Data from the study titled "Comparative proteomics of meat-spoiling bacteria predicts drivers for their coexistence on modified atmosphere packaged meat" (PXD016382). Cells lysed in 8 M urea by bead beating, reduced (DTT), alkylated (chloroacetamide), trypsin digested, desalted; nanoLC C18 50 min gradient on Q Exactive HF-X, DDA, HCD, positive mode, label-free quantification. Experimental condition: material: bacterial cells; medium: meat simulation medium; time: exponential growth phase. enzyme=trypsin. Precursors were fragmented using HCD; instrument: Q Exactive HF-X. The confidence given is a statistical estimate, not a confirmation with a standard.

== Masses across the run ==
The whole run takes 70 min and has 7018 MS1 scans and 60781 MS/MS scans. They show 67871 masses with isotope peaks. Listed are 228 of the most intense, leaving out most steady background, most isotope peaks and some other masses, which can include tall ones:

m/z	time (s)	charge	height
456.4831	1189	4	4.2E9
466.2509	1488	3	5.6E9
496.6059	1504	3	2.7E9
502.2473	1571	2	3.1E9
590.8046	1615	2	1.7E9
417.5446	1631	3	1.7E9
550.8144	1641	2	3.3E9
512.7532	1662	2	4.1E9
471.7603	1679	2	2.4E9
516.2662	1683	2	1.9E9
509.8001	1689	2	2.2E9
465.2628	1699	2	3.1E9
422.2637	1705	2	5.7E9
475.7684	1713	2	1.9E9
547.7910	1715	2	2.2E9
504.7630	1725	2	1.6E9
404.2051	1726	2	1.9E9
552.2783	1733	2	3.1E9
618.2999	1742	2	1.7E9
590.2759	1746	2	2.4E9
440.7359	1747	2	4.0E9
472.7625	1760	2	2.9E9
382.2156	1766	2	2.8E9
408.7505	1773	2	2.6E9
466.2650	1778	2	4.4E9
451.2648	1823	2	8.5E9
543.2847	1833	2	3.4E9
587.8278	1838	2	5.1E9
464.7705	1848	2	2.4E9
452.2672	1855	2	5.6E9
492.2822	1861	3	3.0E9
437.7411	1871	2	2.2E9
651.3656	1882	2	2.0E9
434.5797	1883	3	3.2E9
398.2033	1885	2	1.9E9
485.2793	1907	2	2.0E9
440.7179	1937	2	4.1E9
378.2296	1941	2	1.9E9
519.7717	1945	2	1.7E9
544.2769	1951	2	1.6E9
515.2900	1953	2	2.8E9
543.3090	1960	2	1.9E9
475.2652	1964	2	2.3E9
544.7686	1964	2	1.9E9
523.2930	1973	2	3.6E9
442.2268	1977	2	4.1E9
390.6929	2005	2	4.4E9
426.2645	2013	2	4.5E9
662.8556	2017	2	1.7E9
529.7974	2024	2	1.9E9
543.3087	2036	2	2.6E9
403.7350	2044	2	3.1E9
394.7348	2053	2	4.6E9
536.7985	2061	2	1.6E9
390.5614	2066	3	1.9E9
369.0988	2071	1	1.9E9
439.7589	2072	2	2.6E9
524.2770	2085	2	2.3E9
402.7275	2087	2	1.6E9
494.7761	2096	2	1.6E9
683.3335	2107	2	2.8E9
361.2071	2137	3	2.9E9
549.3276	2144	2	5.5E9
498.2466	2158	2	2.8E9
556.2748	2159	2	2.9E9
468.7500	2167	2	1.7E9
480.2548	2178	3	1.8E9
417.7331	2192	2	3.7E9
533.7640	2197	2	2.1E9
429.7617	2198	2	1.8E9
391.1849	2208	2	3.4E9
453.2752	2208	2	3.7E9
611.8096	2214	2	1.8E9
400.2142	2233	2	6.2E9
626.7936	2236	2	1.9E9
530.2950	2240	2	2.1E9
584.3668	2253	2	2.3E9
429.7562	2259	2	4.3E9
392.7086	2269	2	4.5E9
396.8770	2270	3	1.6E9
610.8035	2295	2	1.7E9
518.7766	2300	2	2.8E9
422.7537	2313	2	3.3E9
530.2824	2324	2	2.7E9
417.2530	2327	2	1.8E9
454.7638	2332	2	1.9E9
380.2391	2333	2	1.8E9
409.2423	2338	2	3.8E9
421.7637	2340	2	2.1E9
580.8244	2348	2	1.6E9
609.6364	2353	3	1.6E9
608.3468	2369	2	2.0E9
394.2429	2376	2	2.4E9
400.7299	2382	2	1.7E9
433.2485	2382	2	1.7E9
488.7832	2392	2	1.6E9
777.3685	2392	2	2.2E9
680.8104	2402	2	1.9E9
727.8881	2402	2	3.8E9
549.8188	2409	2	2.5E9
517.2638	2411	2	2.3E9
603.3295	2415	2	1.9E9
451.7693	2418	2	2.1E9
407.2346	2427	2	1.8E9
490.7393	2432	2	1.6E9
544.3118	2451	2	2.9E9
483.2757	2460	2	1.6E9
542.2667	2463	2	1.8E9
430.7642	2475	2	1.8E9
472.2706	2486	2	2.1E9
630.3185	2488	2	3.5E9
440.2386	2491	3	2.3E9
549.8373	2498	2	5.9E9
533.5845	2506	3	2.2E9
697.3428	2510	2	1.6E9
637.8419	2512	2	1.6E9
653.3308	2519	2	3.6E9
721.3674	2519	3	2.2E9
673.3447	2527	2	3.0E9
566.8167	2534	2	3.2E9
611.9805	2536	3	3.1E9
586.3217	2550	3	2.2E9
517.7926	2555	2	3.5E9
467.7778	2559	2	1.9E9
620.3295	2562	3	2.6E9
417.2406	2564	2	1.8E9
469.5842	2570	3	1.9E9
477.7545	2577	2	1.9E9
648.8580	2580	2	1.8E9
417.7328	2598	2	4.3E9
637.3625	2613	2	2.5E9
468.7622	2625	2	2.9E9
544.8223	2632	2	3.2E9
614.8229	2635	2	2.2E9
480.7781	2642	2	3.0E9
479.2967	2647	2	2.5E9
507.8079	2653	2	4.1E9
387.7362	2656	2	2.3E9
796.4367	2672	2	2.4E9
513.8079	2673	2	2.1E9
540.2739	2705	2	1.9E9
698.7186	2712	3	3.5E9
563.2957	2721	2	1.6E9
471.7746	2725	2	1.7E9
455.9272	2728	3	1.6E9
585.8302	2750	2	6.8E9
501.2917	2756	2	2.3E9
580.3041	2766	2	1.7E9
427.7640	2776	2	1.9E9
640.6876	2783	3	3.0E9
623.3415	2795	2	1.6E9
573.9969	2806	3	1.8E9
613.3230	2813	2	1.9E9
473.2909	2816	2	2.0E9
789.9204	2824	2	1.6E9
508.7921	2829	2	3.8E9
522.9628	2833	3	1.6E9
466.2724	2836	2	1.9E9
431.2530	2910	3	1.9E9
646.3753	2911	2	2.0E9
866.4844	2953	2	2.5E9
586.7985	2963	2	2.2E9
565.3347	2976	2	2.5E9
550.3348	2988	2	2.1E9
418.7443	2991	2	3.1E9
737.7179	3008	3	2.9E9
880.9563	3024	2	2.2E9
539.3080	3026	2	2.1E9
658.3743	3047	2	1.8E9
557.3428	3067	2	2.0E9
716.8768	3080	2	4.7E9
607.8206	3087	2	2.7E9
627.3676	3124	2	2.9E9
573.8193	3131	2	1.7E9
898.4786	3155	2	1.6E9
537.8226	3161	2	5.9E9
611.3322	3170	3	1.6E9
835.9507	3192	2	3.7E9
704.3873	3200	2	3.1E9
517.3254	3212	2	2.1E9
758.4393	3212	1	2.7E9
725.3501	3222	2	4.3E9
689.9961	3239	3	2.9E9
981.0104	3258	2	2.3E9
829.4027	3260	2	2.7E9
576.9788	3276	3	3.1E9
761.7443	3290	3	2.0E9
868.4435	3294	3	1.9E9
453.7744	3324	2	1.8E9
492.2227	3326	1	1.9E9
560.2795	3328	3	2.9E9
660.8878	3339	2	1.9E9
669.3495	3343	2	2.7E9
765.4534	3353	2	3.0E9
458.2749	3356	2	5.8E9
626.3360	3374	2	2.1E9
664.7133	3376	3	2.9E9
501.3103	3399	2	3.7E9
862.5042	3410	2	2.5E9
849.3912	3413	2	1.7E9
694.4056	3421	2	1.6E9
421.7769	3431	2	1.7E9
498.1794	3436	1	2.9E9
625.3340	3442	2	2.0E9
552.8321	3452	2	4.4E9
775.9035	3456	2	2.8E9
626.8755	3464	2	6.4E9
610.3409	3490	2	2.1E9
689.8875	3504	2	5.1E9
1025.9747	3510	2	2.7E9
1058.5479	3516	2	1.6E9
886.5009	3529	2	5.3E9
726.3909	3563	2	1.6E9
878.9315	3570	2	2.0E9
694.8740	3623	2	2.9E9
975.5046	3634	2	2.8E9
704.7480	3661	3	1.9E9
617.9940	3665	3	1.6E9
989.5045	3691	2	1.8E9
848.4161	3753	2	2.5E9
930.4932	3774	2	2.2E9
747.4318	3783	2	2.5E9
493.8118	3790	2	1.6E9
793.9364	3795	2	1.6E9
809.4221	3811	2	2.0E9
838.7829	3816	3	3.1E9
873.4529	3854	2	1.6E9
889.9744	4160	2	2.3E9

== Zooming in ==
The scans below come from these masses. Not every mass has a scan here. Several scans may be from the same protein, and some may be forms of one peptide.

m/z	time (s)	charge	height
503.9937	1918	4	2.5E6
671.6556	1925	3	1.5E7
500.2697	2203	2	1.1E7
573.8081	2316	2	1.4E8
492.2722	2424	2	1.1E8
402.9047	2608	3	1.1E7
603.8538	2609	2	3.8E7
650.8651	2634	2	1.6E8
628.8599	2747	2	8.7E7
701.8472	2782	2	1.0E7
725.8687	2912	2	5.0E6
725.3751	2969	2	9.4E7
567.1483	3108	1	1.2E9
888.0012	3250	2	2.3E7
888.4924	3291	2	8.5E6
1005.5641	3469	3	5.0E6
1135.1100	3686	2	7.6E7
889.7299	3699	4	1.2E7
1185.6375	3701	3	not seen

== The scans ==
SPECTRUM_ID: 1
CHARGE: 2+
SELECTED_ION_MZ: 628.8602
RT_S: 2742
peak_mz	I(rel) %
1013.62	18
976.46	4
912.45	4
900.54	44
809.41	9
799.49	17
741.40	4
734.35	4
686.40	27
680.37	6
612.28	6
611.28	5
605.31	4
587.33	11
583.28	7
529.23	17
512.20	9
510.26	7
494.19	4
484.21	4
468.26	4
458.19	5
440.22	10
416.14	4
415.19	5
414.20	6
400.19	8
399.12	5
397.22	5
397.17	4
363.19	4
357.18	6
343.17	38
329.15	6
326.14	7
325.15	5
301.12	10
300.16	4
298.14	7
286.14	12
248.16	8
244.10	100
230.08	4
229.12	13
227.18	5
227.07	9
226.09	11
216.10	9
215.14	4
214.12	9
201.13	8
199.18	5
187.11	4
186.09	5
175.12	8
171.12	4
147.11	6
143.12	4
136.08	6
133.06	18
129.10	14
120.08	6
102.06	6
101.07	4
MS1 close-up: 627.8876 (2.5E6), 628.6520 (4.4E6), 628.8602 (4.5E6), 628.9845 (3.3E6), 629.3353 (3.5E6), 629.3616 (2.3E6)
Top candidate: DQITIVNNAIR
Chance of being right: 99%
Source protein: DUF4479 and tRNA-binding domain-containing protein (KII88_01040, A0AB35FX20)
Labelled peaks:
Q immonium: 101.07
y1: 175.12
internal NA: 186.09
internal VN: 214.12
internal IT: 215.14
a2: 216.10
b2-H2O: 226.09
b2-NH3: 227.07
b2: 244.10
b4-H2O: 440.22
y5: 587.33
y6: 686.40
y7: 799.49
y8: 900.54
y9: 1013.62
Likely interfering peptide: KQYNAEQNVEAVFDTK, charge 3, m/z 628.65; its peaks: y1 147.11, y2 248.16, y3 363.19, y4 510.26, b5 605.31, y6 680.37, b6 734.35, y7 809.41, b8 976.46

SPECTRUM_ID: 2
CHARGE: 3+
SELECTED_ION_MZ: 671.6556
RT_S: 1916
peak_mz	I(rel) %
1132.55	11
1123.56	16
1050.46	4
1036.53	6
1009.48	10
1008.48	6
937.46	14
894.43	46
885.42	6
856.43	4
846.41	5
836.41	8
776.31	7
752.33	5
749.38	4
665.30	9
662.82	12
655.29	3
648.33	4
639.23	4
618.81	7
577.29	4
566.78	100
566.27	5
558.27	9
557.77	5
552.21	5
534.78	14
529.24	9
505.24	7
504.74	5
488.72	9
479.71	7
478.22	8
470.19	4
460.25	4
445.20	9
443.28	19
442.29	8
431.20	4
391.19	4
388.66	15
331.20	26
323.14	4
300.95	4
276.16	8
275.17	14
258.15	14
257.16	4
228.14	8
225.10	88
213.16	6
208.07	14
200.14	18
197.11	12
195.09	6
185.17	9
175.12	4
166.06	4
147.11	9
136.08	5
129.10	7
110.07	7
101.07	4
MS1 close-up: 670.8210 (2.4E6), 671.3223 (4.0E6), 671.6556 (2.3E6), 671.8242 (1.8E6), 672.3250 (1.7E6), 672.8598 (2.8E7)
Top candidate: SHPDSDHLSVTSTAVSDEK via the M+1 peak
Chance of being right: 99%
Source protein: DUF4479 and tRNA-binding domain-containing protein (KII88_01040, A0AB35FX20)
Labelled peaks:
H immonium: 110.07
y1-H2O: 129.10
y1: 147.11
a2: 197.11
b2: 225.10
y2-H2O: 258.15
y2: 276.16
b7(2+): 388.66
b8(2+): 445.20
y4: 478.22
b9-H2O(2+): 479.71
b9(2+): 488.72
b10-H2O(2+): 529.24
internal PDSDH: 552.21
y5: 577.29
y6: 648.33
internal PDSDHL: 665.30
y7: 749.38
b7: 776.31
y8: 836.41
y17-H2O(2+): 885.42
y17(2+): 894.43
y9: 937.46
y10: 1036.53
y11: 1123.56

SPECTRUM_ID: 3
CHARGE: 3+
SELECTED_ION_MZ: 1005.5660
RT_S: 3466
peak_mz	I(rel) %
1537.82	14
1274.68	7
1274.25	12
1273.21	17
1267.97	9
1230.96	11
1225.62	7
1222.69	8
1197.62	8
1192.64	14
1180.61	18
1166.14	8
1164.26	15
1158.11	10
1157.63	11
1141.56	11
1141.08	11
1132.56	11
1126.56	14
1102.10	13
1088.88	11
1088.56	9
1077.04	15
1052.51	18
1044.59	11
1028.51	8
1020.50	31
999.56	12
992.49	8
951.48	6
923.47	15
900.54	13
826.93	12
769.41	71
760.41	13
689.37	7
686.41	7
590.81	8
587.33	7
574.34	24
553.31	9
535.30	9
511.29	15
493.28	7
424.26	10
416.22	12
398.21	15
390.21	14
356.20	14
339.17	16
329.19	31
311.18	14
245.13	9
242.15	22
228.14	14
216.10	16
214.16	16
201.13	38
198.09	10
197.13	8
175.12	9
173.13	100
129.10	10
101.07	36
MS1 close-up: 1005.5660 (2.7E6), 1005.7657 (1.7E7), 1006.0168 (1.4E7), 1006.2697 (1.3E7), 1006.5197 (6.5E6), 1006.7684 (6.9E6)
Top candidate: QLNITLQN(deam)GQIYLEKDQITIVNNAIR via the M+1 peak
Chance of being right: 90%
Source protein: DUF4479 and tRNA-binding domain-containing protein (KII88_01040, A0AB35FX20)
Labelled peaks:
a1: 101.07
y1: 175.12
a2: 214.16
b2: 242.15
internal NIT-H2O: 311.18
internal NIT: 329.19
b3-NH3: 339.17
b3: 356.20
b5-NH3: 553.31
y5: 587.33
y6: 686.41
y8: 900.54
precursor-NH3(3+): 999.56
y18(2+): 1044.59
y19(2+): 1102.10
y20-NH3(2+): 1157.63
y20(2+): 1166.14
y21(2+): 1222.69
y22(2+): 1273.21

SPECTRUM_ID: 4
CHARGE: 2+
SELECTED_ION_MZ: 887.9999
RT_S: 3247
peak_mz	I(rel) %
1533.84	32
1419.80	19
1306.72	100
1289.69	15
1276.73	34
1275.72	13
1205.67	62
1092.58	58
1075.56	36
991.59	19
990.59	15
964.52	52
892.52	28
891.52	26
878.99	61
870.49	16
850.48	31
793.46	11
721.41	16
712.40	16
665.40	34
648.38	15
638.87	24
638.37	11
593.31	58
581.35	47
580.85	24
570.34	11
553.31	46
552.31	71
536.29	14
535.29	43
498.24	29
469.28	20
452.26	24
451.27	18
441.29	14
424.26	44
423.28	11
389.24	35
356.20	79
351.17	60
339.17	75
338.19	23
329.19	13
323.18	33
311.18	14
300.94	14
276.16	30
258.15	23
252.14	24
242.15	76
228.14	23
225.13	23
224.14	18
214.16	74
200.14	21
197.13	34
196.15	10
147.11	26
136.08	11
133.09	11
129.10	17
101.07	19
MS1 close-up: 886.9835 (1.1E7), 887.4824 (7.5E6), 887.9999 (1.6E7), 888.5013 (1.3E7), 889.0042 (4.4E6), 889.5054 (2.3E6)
Top candidate: QLNITLQNGQIYLEK
Chance of being right: 99%
Source protein: DUF4479 and tRNA-binding domain-containing protein (KII88_01040, A0AB35FX20)
Labelled peaks:
a1: 101.07
y1-H2O: 129.10
Y immonium: 136.08
y1: 147.11
internal LN-CO: 200.14
a2: 214.16
b2-H2O: 224.14
b2-NH3: 225.13
internal LN: 228.14
b2: 242.15
y2-H2O: 258.15
y2: 276.16
internal NIT-H2O: 311.18
internal NIT: 329.19
b3-H2O: 338.19
b3-NH3: 339.17
b3: 356.20
y3: 389.24
a4: 441.29
b4-H2O: 451.27
b4-NH3: 452.26
b4: 469.28
y4: 552.31
b5-NH3: 553.31
b5: 570.34
y5: 665.40
b7-H2O: 793.46
y7: 850.48
precursor-H2O(2+): 878.99
y8: 964.52
y9-NH3: 1075.56
y9: 1092.58
y10: 1205.67
y11-NH3: 1289.69
y11: 1306.72
y12: 1419.80
y13: 1533.84

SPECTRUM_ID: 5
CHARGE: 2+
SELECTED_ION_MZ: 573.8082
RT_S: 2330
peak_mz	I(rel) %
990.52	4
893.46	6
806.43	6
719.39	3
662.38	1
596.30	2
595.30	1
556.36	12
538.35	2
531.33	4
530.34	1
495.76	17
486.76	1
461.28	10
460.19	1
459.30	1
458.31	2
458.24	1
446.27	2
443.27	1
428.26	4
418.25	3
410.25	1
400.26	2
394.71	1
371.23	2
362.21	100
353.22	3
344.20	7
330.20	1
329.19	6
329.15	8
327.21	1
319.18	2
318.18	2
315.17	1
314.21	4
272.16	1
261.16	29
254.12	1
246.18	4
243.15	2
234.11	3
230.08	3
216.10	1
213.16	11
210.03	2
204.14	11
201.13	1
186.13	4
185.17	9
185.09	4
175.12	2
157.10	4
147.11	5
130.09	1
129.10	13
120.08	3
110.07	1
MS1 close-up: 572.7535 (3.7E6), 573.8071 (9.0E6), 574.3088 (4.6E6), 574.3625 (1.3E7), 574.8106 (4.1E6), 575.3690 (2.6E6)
Top candidate: GVPSSGMIVSGR
Chance of being right: 99%
Source protein: DUF4479 and tRNA-binding domain-containing protein (KII88_01040, A0AB35FX20)
Labelled peaks:
a2: 129.10
b2: 157.10
y1: 175.12
y3: 319.18
y8-H2O(2+): 394.71
y4: 418.25
y10-H2O(2+): 486.76
y10(2+): 495.76
y5: 531.33
y6: 662.38
y7: 719.39
y8: 806.43
y9: 893.46
y10: 990.52

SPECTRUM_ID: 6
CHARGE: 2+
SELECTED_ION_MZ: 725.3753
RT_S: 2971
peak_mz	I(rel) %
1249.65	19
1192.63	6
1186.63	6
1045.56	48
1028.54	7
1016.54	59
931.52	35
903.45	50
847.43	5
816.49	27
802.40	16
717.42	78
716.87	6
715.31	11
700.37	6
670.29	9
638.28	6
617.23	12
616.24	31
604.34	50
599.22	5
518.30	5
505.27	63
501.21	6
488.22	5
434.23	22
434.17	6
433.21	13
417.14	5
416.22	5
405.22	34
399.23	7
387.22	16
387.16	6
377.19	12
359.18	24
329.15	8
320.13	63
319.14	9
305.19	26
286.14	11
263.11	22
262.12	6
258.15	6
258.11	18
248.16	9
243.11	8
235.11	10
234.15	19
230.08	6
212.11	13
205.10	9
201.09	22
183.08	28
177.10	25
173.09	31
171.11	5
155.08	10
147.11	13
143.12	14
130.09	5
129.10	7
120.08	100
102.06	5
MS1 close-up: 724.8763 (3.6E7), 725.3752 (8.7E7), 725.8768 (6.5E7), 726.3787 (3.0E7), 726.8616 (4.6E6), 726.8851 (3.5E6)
Top candidate: EAGFNDVLVAEASK
Chance of being right: 99%
Source protein: DUF4479 and tRNA-binding domain-containing protein (KII88_01040, A0AB35FX20)
Labelled peaks:
a1: 102.06
F immonium: 120.08
y1-H2O: 129.10
y1-NH3: 130.09
internal VA-CO: 143.12
y1: 147.11
internal VA: 171.11
a2: 173.09
internal GF-CO: 177.10
b2-H2O: 183.08
b2: 201.09
internal GF: 205.10
internal ND: 230.08
y2: 234.15
b3: 258.11
internal FN: 262.12
y3: 305.19
internal GFN: 319.14
internal NDV: 329.15
y4-H2O: 416.22
internal GFND: 434.17
y4: 434.23
b5-H2O: 501.21
y5: 505.27
y6: 604.34
b6-H2O: 616.24
b7-H2O: 715.31
y7: 717.42
y8: 816.49
y9: 931.52
y10-NH3: 1028.54
y10: 1045.56
y11: 1192.63
y12: 1249.65

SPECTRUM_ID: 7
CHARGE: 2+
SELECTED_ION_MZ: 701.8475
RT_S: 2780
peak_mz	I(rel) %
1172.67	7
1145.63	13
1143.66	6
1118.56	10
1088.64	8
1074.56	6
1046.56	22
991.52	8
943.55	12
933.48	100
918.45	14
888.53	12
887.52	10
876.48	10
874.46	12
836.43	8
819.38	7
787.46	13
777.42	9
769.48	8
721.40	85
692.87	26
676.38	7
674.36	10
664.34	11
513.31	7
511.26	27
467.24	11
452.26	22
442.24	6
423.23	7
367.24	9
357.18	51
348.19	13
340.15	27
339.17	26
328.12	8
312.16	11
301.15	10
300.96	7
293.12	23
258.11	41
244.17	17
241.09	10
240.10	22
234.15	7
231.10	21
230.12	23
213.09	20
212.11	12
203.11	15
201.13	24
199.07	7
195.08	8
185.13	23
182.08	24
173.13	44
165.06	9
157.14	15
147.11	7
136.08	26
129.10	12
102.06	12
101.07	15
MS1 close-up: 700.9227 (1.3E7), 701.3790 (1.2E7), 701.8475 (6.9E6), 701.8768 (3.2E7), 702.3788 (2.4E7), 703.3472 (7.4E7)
Top candidate: SLYKDGLVDTEY
Chance of being right: 99%
Source protein: DUF4479 and tRNA-binding domain-containing protein (KII88_01040, A0AB35FX20)
Labelled peaks:
E immonium: 102.06
Y immonium: 136.08
a2: 173.13
y1: 182.08
b2: 201.13
y2-H2O: 293.12
y9-H2O(2+): 511.26
b6: 664.34
b7: 777.42
b8: 876.48
b9: 991.52
b10-H2O: 1074.56
Likely interfering peptide: QEVLPDPIYNSK, charge 2, m/z 701.88; its peaks: y1 147.11, y2 234.15, b2 258.11, y3 348.19, b3 357.18, y6 721.40, y8 933.48, y9 1046.56, y10 1145.63

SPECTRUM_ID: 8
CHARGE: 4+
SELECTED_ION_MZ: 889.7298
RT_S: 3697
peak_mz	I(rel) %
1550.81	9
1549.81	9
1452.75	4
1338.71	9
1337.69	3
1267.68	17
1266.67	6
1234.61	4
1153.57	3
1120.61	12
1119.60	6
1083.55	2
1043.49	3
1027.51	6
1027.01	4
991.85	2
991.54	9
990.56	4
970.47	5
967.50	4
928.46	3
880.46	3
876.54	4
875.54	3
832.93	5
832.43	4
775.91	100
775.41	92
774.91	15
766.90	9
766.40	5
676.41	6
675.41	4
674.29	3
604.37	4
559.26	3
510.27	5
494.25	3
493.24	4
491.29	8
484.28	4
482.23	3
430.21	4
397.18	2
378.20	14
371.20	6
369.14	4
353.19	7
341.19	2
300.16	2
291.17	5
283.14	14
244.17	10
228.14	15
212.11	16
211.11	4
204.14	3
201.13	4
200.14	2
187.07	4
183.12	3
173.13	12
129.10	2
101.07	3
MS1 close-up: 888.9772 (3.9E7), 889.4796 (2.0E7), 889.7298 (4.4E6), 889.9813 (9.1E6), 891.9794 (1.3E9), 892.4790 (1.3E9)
Top candidate: ELQLVGAPDKPGALILPENFGEIGEPFDFDKAK via the M+1 peak
Chance of being right: 60%
Other candidates: other 40%
Source protein: DUF4479 and tRNA-binding domain-containing protein (KII88_01040, A0AB35FX20), if the peptide is right
Labelled peaks:
Q immonium: 101.07
y1-H2O: 129.10
y2-H2O: 200.14
y2-NH3: 201.13
b3-H2O: 353.19
b3: 371.20
b4: 484.28
y8: 967.50
y17(2+): 970.47
y18(2+): 1027.01
y18(2+) M+1: 1027.51
y19(2+): 1083.55
y10: 1153.57
y11: 1266.67
y11 M+1: 1267.68
y13: 1452.75

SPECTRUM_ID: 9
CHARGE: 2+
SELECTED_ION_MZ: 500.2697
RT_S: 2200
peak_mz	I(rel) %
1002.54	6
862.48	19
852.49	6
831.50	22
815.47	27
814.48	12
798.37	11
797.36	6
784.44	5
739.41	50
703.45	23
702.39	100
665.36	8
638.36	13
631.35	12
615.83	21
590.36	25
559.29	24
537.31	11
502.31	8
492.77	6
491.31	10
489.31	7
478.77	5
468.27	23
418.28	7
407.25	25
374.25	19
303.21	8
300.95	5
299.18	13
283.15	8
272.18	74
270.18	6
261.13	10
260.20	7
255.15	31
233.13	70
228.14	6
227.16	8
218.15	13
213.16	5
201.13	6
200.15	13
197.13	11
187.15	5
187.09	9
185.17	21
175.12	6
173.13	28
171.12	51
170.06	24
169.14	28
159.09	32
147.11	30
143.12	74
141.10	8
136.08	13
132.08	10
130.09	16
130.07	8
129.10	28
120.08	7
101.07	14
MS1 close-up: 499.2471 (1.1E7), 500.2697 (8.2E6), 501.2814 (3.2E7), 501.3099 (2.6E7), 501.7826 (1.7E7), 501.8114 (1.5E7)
Top candidate: M(ox)ITTYNLK
Chance of being right: 99%
Source protein: DUF4479 and tRNA-binding domain-containing protein (KII88_01040, A0AB35FX20)
Labelled peaks:
y1-H2O: 129.10
y1-NH3: 130.09
Y immonium: 136.08
y1: 147.11
b2-CH4SO: 197.13
a2: 233.13
y2: 260.20
b2: 261.13
y3: 374.25
precursor-CH4SO(2+): 468.27
y4: 537.31
y5: 638.36
y6: 739.41
y7: 852.49

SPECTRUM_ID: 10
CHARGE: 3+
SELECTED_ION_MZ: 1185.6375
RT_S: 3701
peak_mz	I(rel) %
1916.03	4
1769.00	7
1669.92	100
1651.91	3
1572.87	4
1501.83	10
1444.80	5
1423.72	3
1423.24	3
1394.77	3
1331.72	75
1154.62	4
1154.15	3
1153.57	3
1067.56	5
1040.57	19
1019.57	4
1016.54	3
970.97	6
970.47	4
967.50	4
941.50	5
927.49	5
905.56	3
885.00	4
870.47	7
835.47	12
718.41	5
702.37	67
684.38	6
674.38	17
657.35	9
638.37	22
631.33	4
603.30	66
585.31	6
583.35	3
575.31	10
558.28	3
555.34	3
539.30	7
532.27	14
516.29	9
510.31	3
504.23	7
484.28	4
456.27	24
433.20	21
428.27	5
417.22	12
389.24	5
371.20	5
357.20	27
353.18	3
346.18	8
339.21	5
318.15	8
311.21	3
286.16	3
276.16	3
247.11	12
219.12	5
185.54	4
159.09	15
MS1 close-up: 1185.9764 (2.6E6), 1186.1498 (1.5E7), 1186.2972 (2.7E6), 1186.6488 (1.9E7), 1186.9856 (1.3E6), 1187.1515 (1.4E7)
Top candidate: ELQLVGAPDKPGALILPENFGEIGEPFDFDKAK
Chance of being right: 55%
Other candidates: other 45%
Source protein: DUF4479 and tRNA-binding domain-containing protein (KII88_01040, A0AB35FX20), if the peptide is right
Labelled peaks:
b3-H2O: 353.18
b3: 371.20
b4: 484.28
b5: 583.35
y8: 967.50
y17(2+): 970.47
y17(2+) M+1: 970.97
y10: 1153.57
Likely interfering peptide: AVWVM(ox)VPAGIPTNSTIDTLIEK, charge 2, m/z 1186.15; its peaks: y2 276.16, b3 357.20, y3 389.24, b4 456.27, b5 603.30, b6 702.37, y6 718.41, b8 870.47, b9 927.49, y9 1019.57, b10 1040.57, y12 1331.72, y13 1444.80, y14 1501.83, y15 1572.87, y16 1669.92, y17 1769.00, y18 1916.03

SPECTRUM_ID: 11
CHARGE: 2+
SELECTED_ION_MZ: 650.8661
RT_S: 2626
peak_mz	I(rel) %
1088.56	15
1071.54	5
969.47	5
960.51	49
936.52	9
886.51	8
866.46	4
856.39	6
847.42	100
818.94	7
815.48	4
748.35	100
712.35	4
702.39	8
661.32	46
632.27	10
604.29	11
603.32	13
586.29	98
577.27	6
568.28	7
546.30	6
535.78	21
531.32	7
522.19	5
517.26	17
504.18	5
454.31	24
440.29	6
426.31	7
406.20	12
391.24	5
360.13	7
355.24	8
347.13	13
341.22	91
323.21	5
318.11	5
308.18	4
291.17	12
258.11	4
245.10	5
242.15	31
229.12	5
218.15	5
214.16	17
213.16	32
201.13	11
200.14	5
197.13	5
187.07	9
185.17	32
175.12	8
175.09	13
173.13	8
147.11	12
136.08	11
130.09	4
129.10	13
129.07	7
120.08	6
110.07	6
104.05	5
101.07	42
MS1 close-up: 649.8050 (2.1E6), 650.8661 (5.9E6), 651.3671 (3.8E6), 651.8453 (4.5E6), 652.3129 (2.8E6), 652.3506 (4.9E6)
Top candidate: VLQIVSGSPNMR
Chance of being right: 99%
Source protein: DUF4479 and tRNA-binding domain-containing protein (KII88_01040, A0AB35FX20)
Labelled peaks:
Q immonium: 101.07
M immonium: 104.05
y1: 175.12
a2: 185.17
b2: 213.16
internal LQ-CO: 214.16
internal LQ: 242.15
b3-H2O: 323.21
b3: 341.22
internal LQI: 355.24
a4: 426.31
b4: 454.31
y4: 517.26
y10-H2O(2+): 535.78
y5: 604.29
y6: 661.32
y7: 748.35
y8: 847.42
y9: 960.51
y10-NH3: 1071.54
y10: 1088.56
Likely interfering peptide: GEMVALVGPTGSGK, charge 2, m/z 651.85; its peaks: y1 147.11, b2 187.07, y3 291.17, b3 318.11, y6 546.30, y7 603.32, y8 702.39, y10 886.51

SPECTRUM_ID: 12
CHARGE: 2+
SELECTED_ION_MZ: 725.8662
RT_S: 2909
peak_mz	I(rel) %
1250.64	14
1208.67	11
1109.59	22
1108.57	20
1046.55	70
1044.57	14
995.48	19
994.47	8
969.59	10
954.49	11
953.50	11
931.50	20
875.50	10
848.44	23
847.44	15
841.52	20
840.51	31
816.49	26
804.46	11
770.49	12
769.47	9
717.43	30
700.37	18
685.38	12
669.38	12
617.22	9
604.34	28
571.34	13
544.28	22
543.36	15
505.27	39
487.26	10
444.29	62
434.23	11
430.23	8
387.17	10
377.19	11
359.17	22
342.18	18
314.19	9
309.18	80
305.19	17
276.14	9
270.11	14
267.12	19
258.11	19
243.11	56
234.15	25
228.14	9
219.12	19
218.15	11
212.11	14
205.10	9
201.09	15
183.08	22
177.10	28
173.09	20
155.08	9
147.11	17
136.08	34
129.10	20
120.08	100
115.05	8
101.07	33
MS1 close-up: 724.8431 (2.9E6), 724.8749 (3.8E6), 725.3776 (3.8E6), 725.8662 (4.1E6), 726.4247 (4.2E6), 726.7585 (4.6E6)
Relative to scan 6, this peptide measures about 0.98 Da heavier. Recurring here: that scan's y1, y2, y3, y4, y5, y6, y7 and y8. Moved by the same mass: that scan's y10 to 1046.55, y12 to 1250.64.
Top candidate: EAGFN(deam)DVLVAEASK
Chance of being right: 98%
Source protein: DUF4479 and tRNA-binding domain-containing protein (KII88_01040, A0AB35FX20)
Labelled peaks:
F immonium: 120.08
y1-H2O: 129.10
y1: 147.11
a2: 173.09
b2-H2O: 183.08
b2: 201.09
y2: 234.15
b3: 258.11
internal AGF: 276.14
y3: 305.19
b4-H2O: 387.17
y4: 434.23
y5-H2O: 487.26
y5: 505.27
y6: 604.34
b6-H2O: 617.22
y7: 717.43
y8: 816.49
y10: 1046.55
y12: 1250.64

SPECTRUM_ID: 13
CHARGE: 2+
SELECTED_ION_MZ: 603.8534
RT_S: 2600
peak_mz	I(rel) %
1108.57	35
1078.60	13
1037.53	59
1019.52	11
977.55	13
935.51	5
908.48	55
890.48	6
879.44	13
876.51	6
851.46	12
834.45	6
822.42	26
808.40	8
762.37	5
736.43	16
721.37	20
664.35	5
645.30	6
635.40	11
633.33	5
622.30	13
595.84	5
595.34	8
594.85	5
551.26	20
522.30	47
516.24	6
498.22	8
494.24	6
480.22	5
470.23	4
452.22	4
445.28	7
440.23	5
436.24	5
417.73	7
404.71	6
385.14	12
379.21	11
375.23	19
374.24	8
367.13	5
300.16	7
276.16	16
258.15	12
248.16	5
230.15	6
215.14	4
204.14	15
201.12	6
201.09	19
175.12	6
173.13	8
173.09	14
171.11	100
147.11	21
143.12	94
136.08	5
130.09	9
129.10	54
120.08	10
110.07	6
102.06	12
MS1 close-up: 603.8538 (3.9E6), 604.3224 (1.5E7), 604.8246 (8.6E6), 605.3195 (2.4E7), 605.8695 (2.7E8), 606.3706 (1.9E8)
Top candidate: KTTGFNIAGLGK
Chance of being right: 90%
Source protein: DUF4479 and tRNA-binding domain-containing protein (KII88_01040, A0AB35FX20)
Labelled peaks:
F immonium: 120.08
y1-H2O: 129.10
y1-NH3: 130.09
y1: 147.11
y2: 204.14
b2: 230.15
y4: 374.24
y5: 445.28
precursor-H2O(2+): 594.85
precursor-NH3(2+): 595.34
y9: 876.51
b9: 890.48
y10: 977.55
y11: 1078.60
Likely interfering peptide: VAEGDTIFVEK, charge 2, m/z 604.32; its peaks: b2 171.11, y2 276.16, b3 300.16, y3 375.23, y4 522.30, y6 736.43, y7 851.46, y8 908.48, y9 1037.53, y10 1108.57

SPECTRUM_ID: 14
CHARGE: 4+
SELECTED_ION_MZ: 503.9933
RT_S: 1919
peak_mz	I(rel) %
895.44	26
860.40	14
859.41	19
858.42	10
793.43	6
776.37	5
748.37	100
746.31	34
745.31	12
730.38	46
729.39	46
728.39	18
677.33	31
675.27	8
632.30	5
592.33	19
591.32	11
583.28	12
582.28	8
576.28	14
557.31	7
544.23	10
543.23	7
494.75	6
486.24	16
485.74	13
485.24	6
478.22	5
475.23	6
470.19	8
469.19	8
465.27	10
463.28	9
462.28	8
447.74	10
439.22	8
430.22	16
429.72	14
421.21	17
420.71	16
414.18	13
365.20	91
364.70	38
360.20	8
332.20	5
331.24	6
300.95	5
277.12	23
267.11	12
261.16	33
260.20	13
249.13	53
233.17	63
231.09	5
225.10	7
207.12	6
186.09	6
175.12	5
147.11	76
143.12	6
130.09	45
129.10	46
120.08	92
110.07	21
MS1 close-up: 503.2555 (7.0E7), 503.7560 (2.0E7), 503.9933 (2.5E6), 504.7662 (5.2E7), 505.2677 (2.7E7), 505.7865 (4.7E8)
Top candidate: no reliable match

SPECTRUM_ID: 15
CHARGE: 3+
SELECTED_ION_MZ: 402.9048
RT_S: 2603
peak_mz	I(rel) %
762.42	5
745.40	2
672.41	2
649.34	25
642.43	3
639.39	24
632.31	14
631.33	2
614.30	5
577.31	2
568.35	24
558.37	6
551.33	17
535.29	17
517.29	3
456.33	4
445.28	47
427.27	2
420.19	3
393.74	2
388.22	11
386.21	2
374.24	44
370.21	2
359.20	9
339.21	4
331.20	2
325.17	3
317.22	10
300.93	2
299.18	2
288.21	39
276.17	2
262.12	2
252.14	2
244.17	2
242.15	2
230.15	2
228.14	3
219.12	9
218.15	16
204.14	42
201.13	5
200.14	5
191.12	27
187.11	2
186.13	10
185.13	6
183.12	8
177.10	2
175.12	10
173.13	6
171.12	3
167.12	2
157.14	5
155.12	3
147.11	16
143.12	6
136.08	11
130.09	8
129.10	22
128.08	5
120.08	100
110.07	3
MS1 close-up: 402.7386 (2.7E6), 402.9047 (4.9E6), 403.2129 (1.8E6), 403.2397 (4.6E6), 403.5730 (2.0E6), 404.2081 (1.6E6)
Same neutral mass as scan 13, in a different charge state and at about the same time. The peaks in common include scan 13's b2, y1, y2, y4 and y5.
Top candidate: KTTGFNIAGLGK
Chance of being right: 99%
Source protein: DUF4479 and tRNA-binding domain-containing protein (KII88_01040, A0AB35FX20)
Labelled peaks:
F immonium: 120.08
y1-H2O: 129.10
y1-NH3: 130.09
internal GL-CO: 143.12
y1: 147.11
internal IA-CO: 157.14
internal GL: 171.12
internal IA: 185.13
y2-H2O: 186.13
y2-NH3: 187.11
internal NI-CO: 200.14
y2: 204.14
internal NI: 228.14
b2: 230.15
internal IAG: 242.15
internal FN: 262.12
internal NIA: 299.18
y3: 317.22
b6(2+): 325.17
b3: 331.20
b4-H2O: 370.21
y4: 374.24
b4: 388.22
internal TGFN: 420.19
y5: 445.28
b5-H2O: 517.29
b5: 535.29
y6: 558.37
b6-H2O: 631.33
b6-NH3: 632.31
b6: 649.34
y7: 672.41
b7-NH3: 745.40
b7: 762.42

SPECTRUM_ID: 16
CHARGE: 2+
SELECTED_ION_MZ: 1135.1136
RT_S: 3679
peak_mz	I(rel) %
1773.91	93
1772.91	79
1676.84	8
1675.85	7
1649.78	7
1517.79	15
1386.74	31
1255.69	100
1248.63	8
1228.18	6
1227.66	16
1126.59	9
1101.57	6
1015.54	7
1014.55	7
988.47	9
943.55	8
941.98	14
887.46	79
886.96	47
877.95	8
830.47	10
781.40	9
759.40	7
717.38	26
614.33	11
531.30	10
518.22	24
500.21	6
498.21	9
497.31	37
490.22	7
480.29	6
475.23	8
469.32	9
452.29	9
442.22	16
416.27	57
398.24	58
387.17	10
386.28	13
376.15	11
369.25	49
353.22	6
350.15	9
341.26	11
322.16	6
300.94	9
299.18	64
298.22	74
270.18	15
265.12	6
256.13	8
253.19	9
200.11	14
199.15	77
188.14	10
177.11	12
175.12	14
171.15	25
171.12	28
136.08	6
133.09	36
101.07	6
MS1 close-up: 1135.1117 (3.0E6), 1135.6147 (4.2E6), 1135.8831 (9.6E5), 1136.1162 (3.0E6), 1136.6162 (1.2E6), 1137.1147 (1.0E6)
Top candidate: VVVAQPGTMMPSGALIWDGALR
Chance of being right: 50%
Other candidates: VVVAQPGTMMPSGALIWDGAIR 50%
These differ only by I and L, which have the same mass.
Source protein: DUF4479 and tRNA-binding domain-containing protein (KII88_01040, A0AB35FX20)
Labelled peaks, assuming the first:
Q immonium: 101.07
internal VA: 171.12
a2: 171.15
y1: 175.12
b2: 199.15
internal AQ: 200.11
internal PGT: 256.13
internal VVA: 270.18
b3: 298.22
internal VAQ: 299.18
a4: 341.26
b4: 369.25
internal VVAQ: 398.24
y4: 416.27
a5: 469.32
b5-NH3: 480.29
b5: 497.31
internal PGTMM: 518.22
y5: 531.30
y6: 717.38
y7: 830.47
y17-H2O(2+): 877.95
y17(2+): 886.96
y17(2+) M+1: 887.46
y18-H2O(2+): 941.98
y8: 943.55
precursor-NH3(2+): 1126.59
y12: 1255.69
y13: 1386.74
y14: 1517.79
y16: 1675.85
y16 M+1: 1676.84
y17: 1772.91
y17 M+1: 1773.91

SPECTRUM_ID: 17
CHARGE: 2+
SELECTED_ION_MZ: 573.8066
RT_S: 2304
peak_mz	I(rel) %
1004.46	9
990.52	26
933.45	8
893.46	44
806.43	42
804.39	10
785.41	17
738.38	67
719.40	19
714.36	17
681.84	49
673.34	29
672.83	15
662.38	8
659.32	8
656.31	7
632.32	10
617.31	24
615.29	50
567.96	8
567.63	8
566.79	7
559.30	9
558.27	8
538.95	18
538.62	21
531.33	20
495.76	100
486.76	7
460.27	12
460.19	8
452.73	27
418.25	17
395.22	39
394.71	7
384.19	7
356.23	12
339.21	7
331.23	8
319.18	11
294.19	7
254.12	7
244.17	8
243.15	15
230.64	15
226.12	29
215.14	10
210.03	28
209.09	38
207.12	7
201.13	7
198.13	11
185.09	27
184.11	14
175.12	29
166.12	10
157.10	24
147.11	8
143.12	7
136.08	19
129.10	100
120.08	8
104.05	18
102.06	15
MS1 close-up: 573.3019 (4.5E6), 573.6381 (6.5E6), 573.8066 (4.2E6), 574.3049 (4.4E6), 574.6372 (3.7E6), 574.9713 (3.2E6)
The same precursor as scan 5 and at about the same time. The peaks in common include scan 5's y4, y5, y6, y7, y8, y9, y10 and y10(2+).
Top candidate: GVPSSGMIVSGR
Chance of being right: 99%
Source protein: DUF4479 and tRNA-binding domain-containing protein (KII88_01040, A0AB35FX20)
Labelled peaks:
M immonium: 104.05
a2: 129.10
b2: 157.10
y1: 175.12
y3: 319.18
y8-H2O(2+): 394.71
y4: 418.25
internal PSSGM: 460.19
y10-H2O(2+): 486.76
y10(2+): 495.76
y5: 531.33
y6: 662.38
y7: 719.40
y8: 806.43
y9: 893.46
y10: 990.52

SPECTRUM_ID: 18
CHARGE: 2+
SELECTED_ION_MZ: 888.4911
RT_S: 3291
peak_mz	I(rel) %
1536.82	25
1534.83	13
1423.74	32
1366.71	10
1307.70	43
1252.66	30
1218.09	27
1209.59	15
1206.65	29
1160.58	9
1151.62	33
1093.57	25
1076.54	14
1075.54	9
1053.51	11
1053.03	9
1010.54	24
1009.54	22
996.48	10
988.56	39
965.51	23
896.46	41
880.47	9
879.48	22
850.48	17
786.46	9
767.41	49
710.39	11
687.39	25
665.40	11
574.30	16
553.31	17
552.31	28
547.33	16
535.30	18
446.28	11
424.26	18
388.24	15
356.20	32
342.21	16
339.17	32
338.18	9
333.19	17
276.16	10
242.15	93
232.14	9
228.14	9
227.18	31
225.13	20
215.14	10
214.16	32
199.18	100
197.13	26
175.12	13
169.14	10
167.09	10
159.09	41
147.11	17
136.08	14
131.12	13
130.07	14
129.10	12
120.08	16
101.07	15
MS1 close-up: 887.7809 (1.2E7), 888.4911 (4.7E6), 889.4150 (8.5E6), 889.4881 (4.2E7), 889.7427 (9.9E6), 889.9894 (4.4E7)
Compared with scan 4, this peptide measures about 0.98 Da heavier. The peaks in common include that scan's b2, b3, y1, y2, y4 and y7. Shifted by that mass: that scan's y8 to 965.51, y9 to 1093.57, y10 to 1206.65, y11 to 1307.70, y13 to 1534.83.
Top candidate: QLNITLQN(deam)GQIYLEK
Chance of being right: 99%
Source protein: DUF4479 and tRNA-binding domain-containing protein (KII88_01040, A0AB35FX20)
Labelled peaks:
a1: 101.07
y1-H2O: 129.10
Y immonium: 136.08
y1: 147.11
a2: 214.16
b2-NH3: 225.13
b2: 242.15
y2: 276.16
b3-H2O: 338.18
b3-NH3: 339.17
b3: 356.20
y4: 552.31
b5-NH3: 553.31
b6-H2O: 665.40
y7: 850.48
precursor-H2O(2+): 879.48
y8: 965.51
y9-NH3: 1076.54
y9: 1093.57
y10: 1206.65
y11: 1307.70
y13: 1534.83

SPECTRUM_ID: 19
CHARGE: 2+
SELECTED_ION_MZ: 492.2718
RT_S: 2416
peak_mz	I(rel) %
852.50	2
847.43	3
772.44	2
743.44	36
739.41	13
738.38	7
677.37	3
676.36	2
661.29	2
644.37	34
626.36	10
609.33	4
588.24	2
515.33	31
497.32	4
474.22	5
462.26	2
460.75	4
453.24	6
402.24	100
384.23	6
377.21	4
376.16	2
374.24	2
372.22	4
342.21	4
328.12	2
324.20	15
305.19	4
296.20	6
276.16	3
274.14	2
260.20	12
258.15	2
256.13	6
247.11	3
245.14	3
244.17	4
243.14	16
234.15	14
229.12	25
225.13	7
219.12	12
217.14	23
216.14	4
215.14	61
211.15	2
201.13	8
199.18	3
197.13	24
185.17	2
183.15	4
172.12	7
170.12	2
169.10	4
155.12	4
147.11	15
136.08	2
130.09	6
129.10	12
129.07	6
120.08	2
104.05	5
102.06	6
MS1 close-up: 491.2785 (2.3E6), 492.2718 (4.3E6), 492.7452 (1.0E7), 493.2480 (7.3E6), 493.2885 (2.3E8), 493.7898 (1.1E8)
Relative to scan 9, this peptide measures about 16.00 Da lighter. The peaks in common include scan 9's y1, y2, y3, y6 and y7. Moved by the same mass: that scan's b2 to 245.14.
Top candidate: MITTYNLK
Chance of being right: 90%
Source protein: DUF4479 and tRNA-binding domain-containing protein (KII88_01040, A0AB35FX20)
Labelled peaks:
M immonium: 104.05
y1-H2O: 129.10
y1-NH3: 130.09
Y immonium: 136.08
y1: 147.11
a2: 217.14
b2: 245.14
y2: 260.20
y3: 374.24
y6: 739.41
y7: 852.50
Likely interfering peptide: M(ox)VEFSDIK, charge 2, m/z 492.74; its peaks: b2 247.11, b3 376.16, y4 462.26, y5 609.33, y6 738.38

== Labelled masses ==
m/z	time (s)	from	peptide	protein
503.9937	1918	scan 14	unknown	-
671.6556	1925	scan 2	SHPDSDHLSVTSTAVSDEK via the M+1 peak	DUF4479 and tRNA-binding domain-containing protein (A0AB35FX20)
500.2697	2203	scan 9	M(ox)ITTYNLK	DUF4479 and tRNA-binding domain-containing protein (A0AB35FX20)
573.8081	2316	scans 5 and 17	GVPSSGMIVSGR	DUF4479 and tRNA-binding domain-containing protein (A0AB35FX20)
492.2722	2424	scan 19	MITTYNLK	DUF4479 and tRNA-binding domain-containing protein (A0AB35FX20)
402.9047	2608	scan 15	KTTGFNIAGLGK	DUF4479 and tRNA-binding domain-containing protein (A0AB35FX20)
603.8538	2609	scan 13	KTTGFNIAGLGK	DUF4479 and tRNA-binding domain-containing protein (A0AB35FX20)
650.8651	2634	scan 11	VLQIVSGSPNMR	DUF4479 and tRNA-binding domain-containing protein (A0AB35FX20)
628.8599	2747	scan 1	DQITIVNNAIR	DUF4479 and tRNA-binding domain-containing protein (A0AB35FX20)
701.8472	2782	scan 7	SLYKDGLVDTEY	DUF4479 and tRNA-binding domain-containing protein (A0AB35FX20)
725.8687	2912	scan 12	EAGFN(deam)DVLVAEASK	DUF4479 and tRNA-binding domain-containing protein (A0AB35FX20)
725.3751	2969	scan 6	EAGFNDVLVAEASK	DUF4479 and tRNA-binding domain-containing protein (A0AB35FX20)
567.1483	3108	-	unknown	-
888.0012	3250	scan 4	QLNITLQNGQIYLEK	DUF4479 and tRNA-binding domain-containing protein (A0AB35FX20)
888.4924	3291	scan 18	QLNITLQN(deam)GQIYLEK	DUF4479 and tRNA-binding domain-containing protein (A0AB35FX20)
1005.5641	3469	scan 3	QLNITLQN(deam)GQIYLEKDQITIVNNAIR via the M+1 peak	DUF4479 and tRNA-binding domain-containing protein (A0AB35FX20)
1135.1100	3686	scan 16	VVVAQPGTMMPSGALIWDGALR (I or L uncertain)	DUF4479 and tRNA-binding domain-containing protein (A0AB35FX20)
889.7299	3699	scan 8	ELQLVGAPDKPGALILPENFGEIGEPFDFDKAK via the M+1 peak (uncertain)	DUF4479 and tRNA-binding domain-containing protein (A0AB35FX20), if the peptide is right
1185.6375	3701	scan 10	ELQLVGAPDKPGALILPENFGEIGEPFDFDKAK (uncertain)	DUF4479 and tRNA-binding domain-containing protein (A0AB35FX20), if the peptide is right

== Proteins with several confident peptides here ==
- Scans 1, 2, 3, 4, 5, 6, 7, 9, 11, 12, 13, 15, 16, 17, 18 and 19: 11 peptides of DUF4479 and tRNA-binding domain-containing protein (KII88_01040, A0AB35FX20). These scans cover residues 1-8, 43-94, 105-135, 140-173 and 207-218 of its 218 residues. Scans 8 and 10 may belong here too.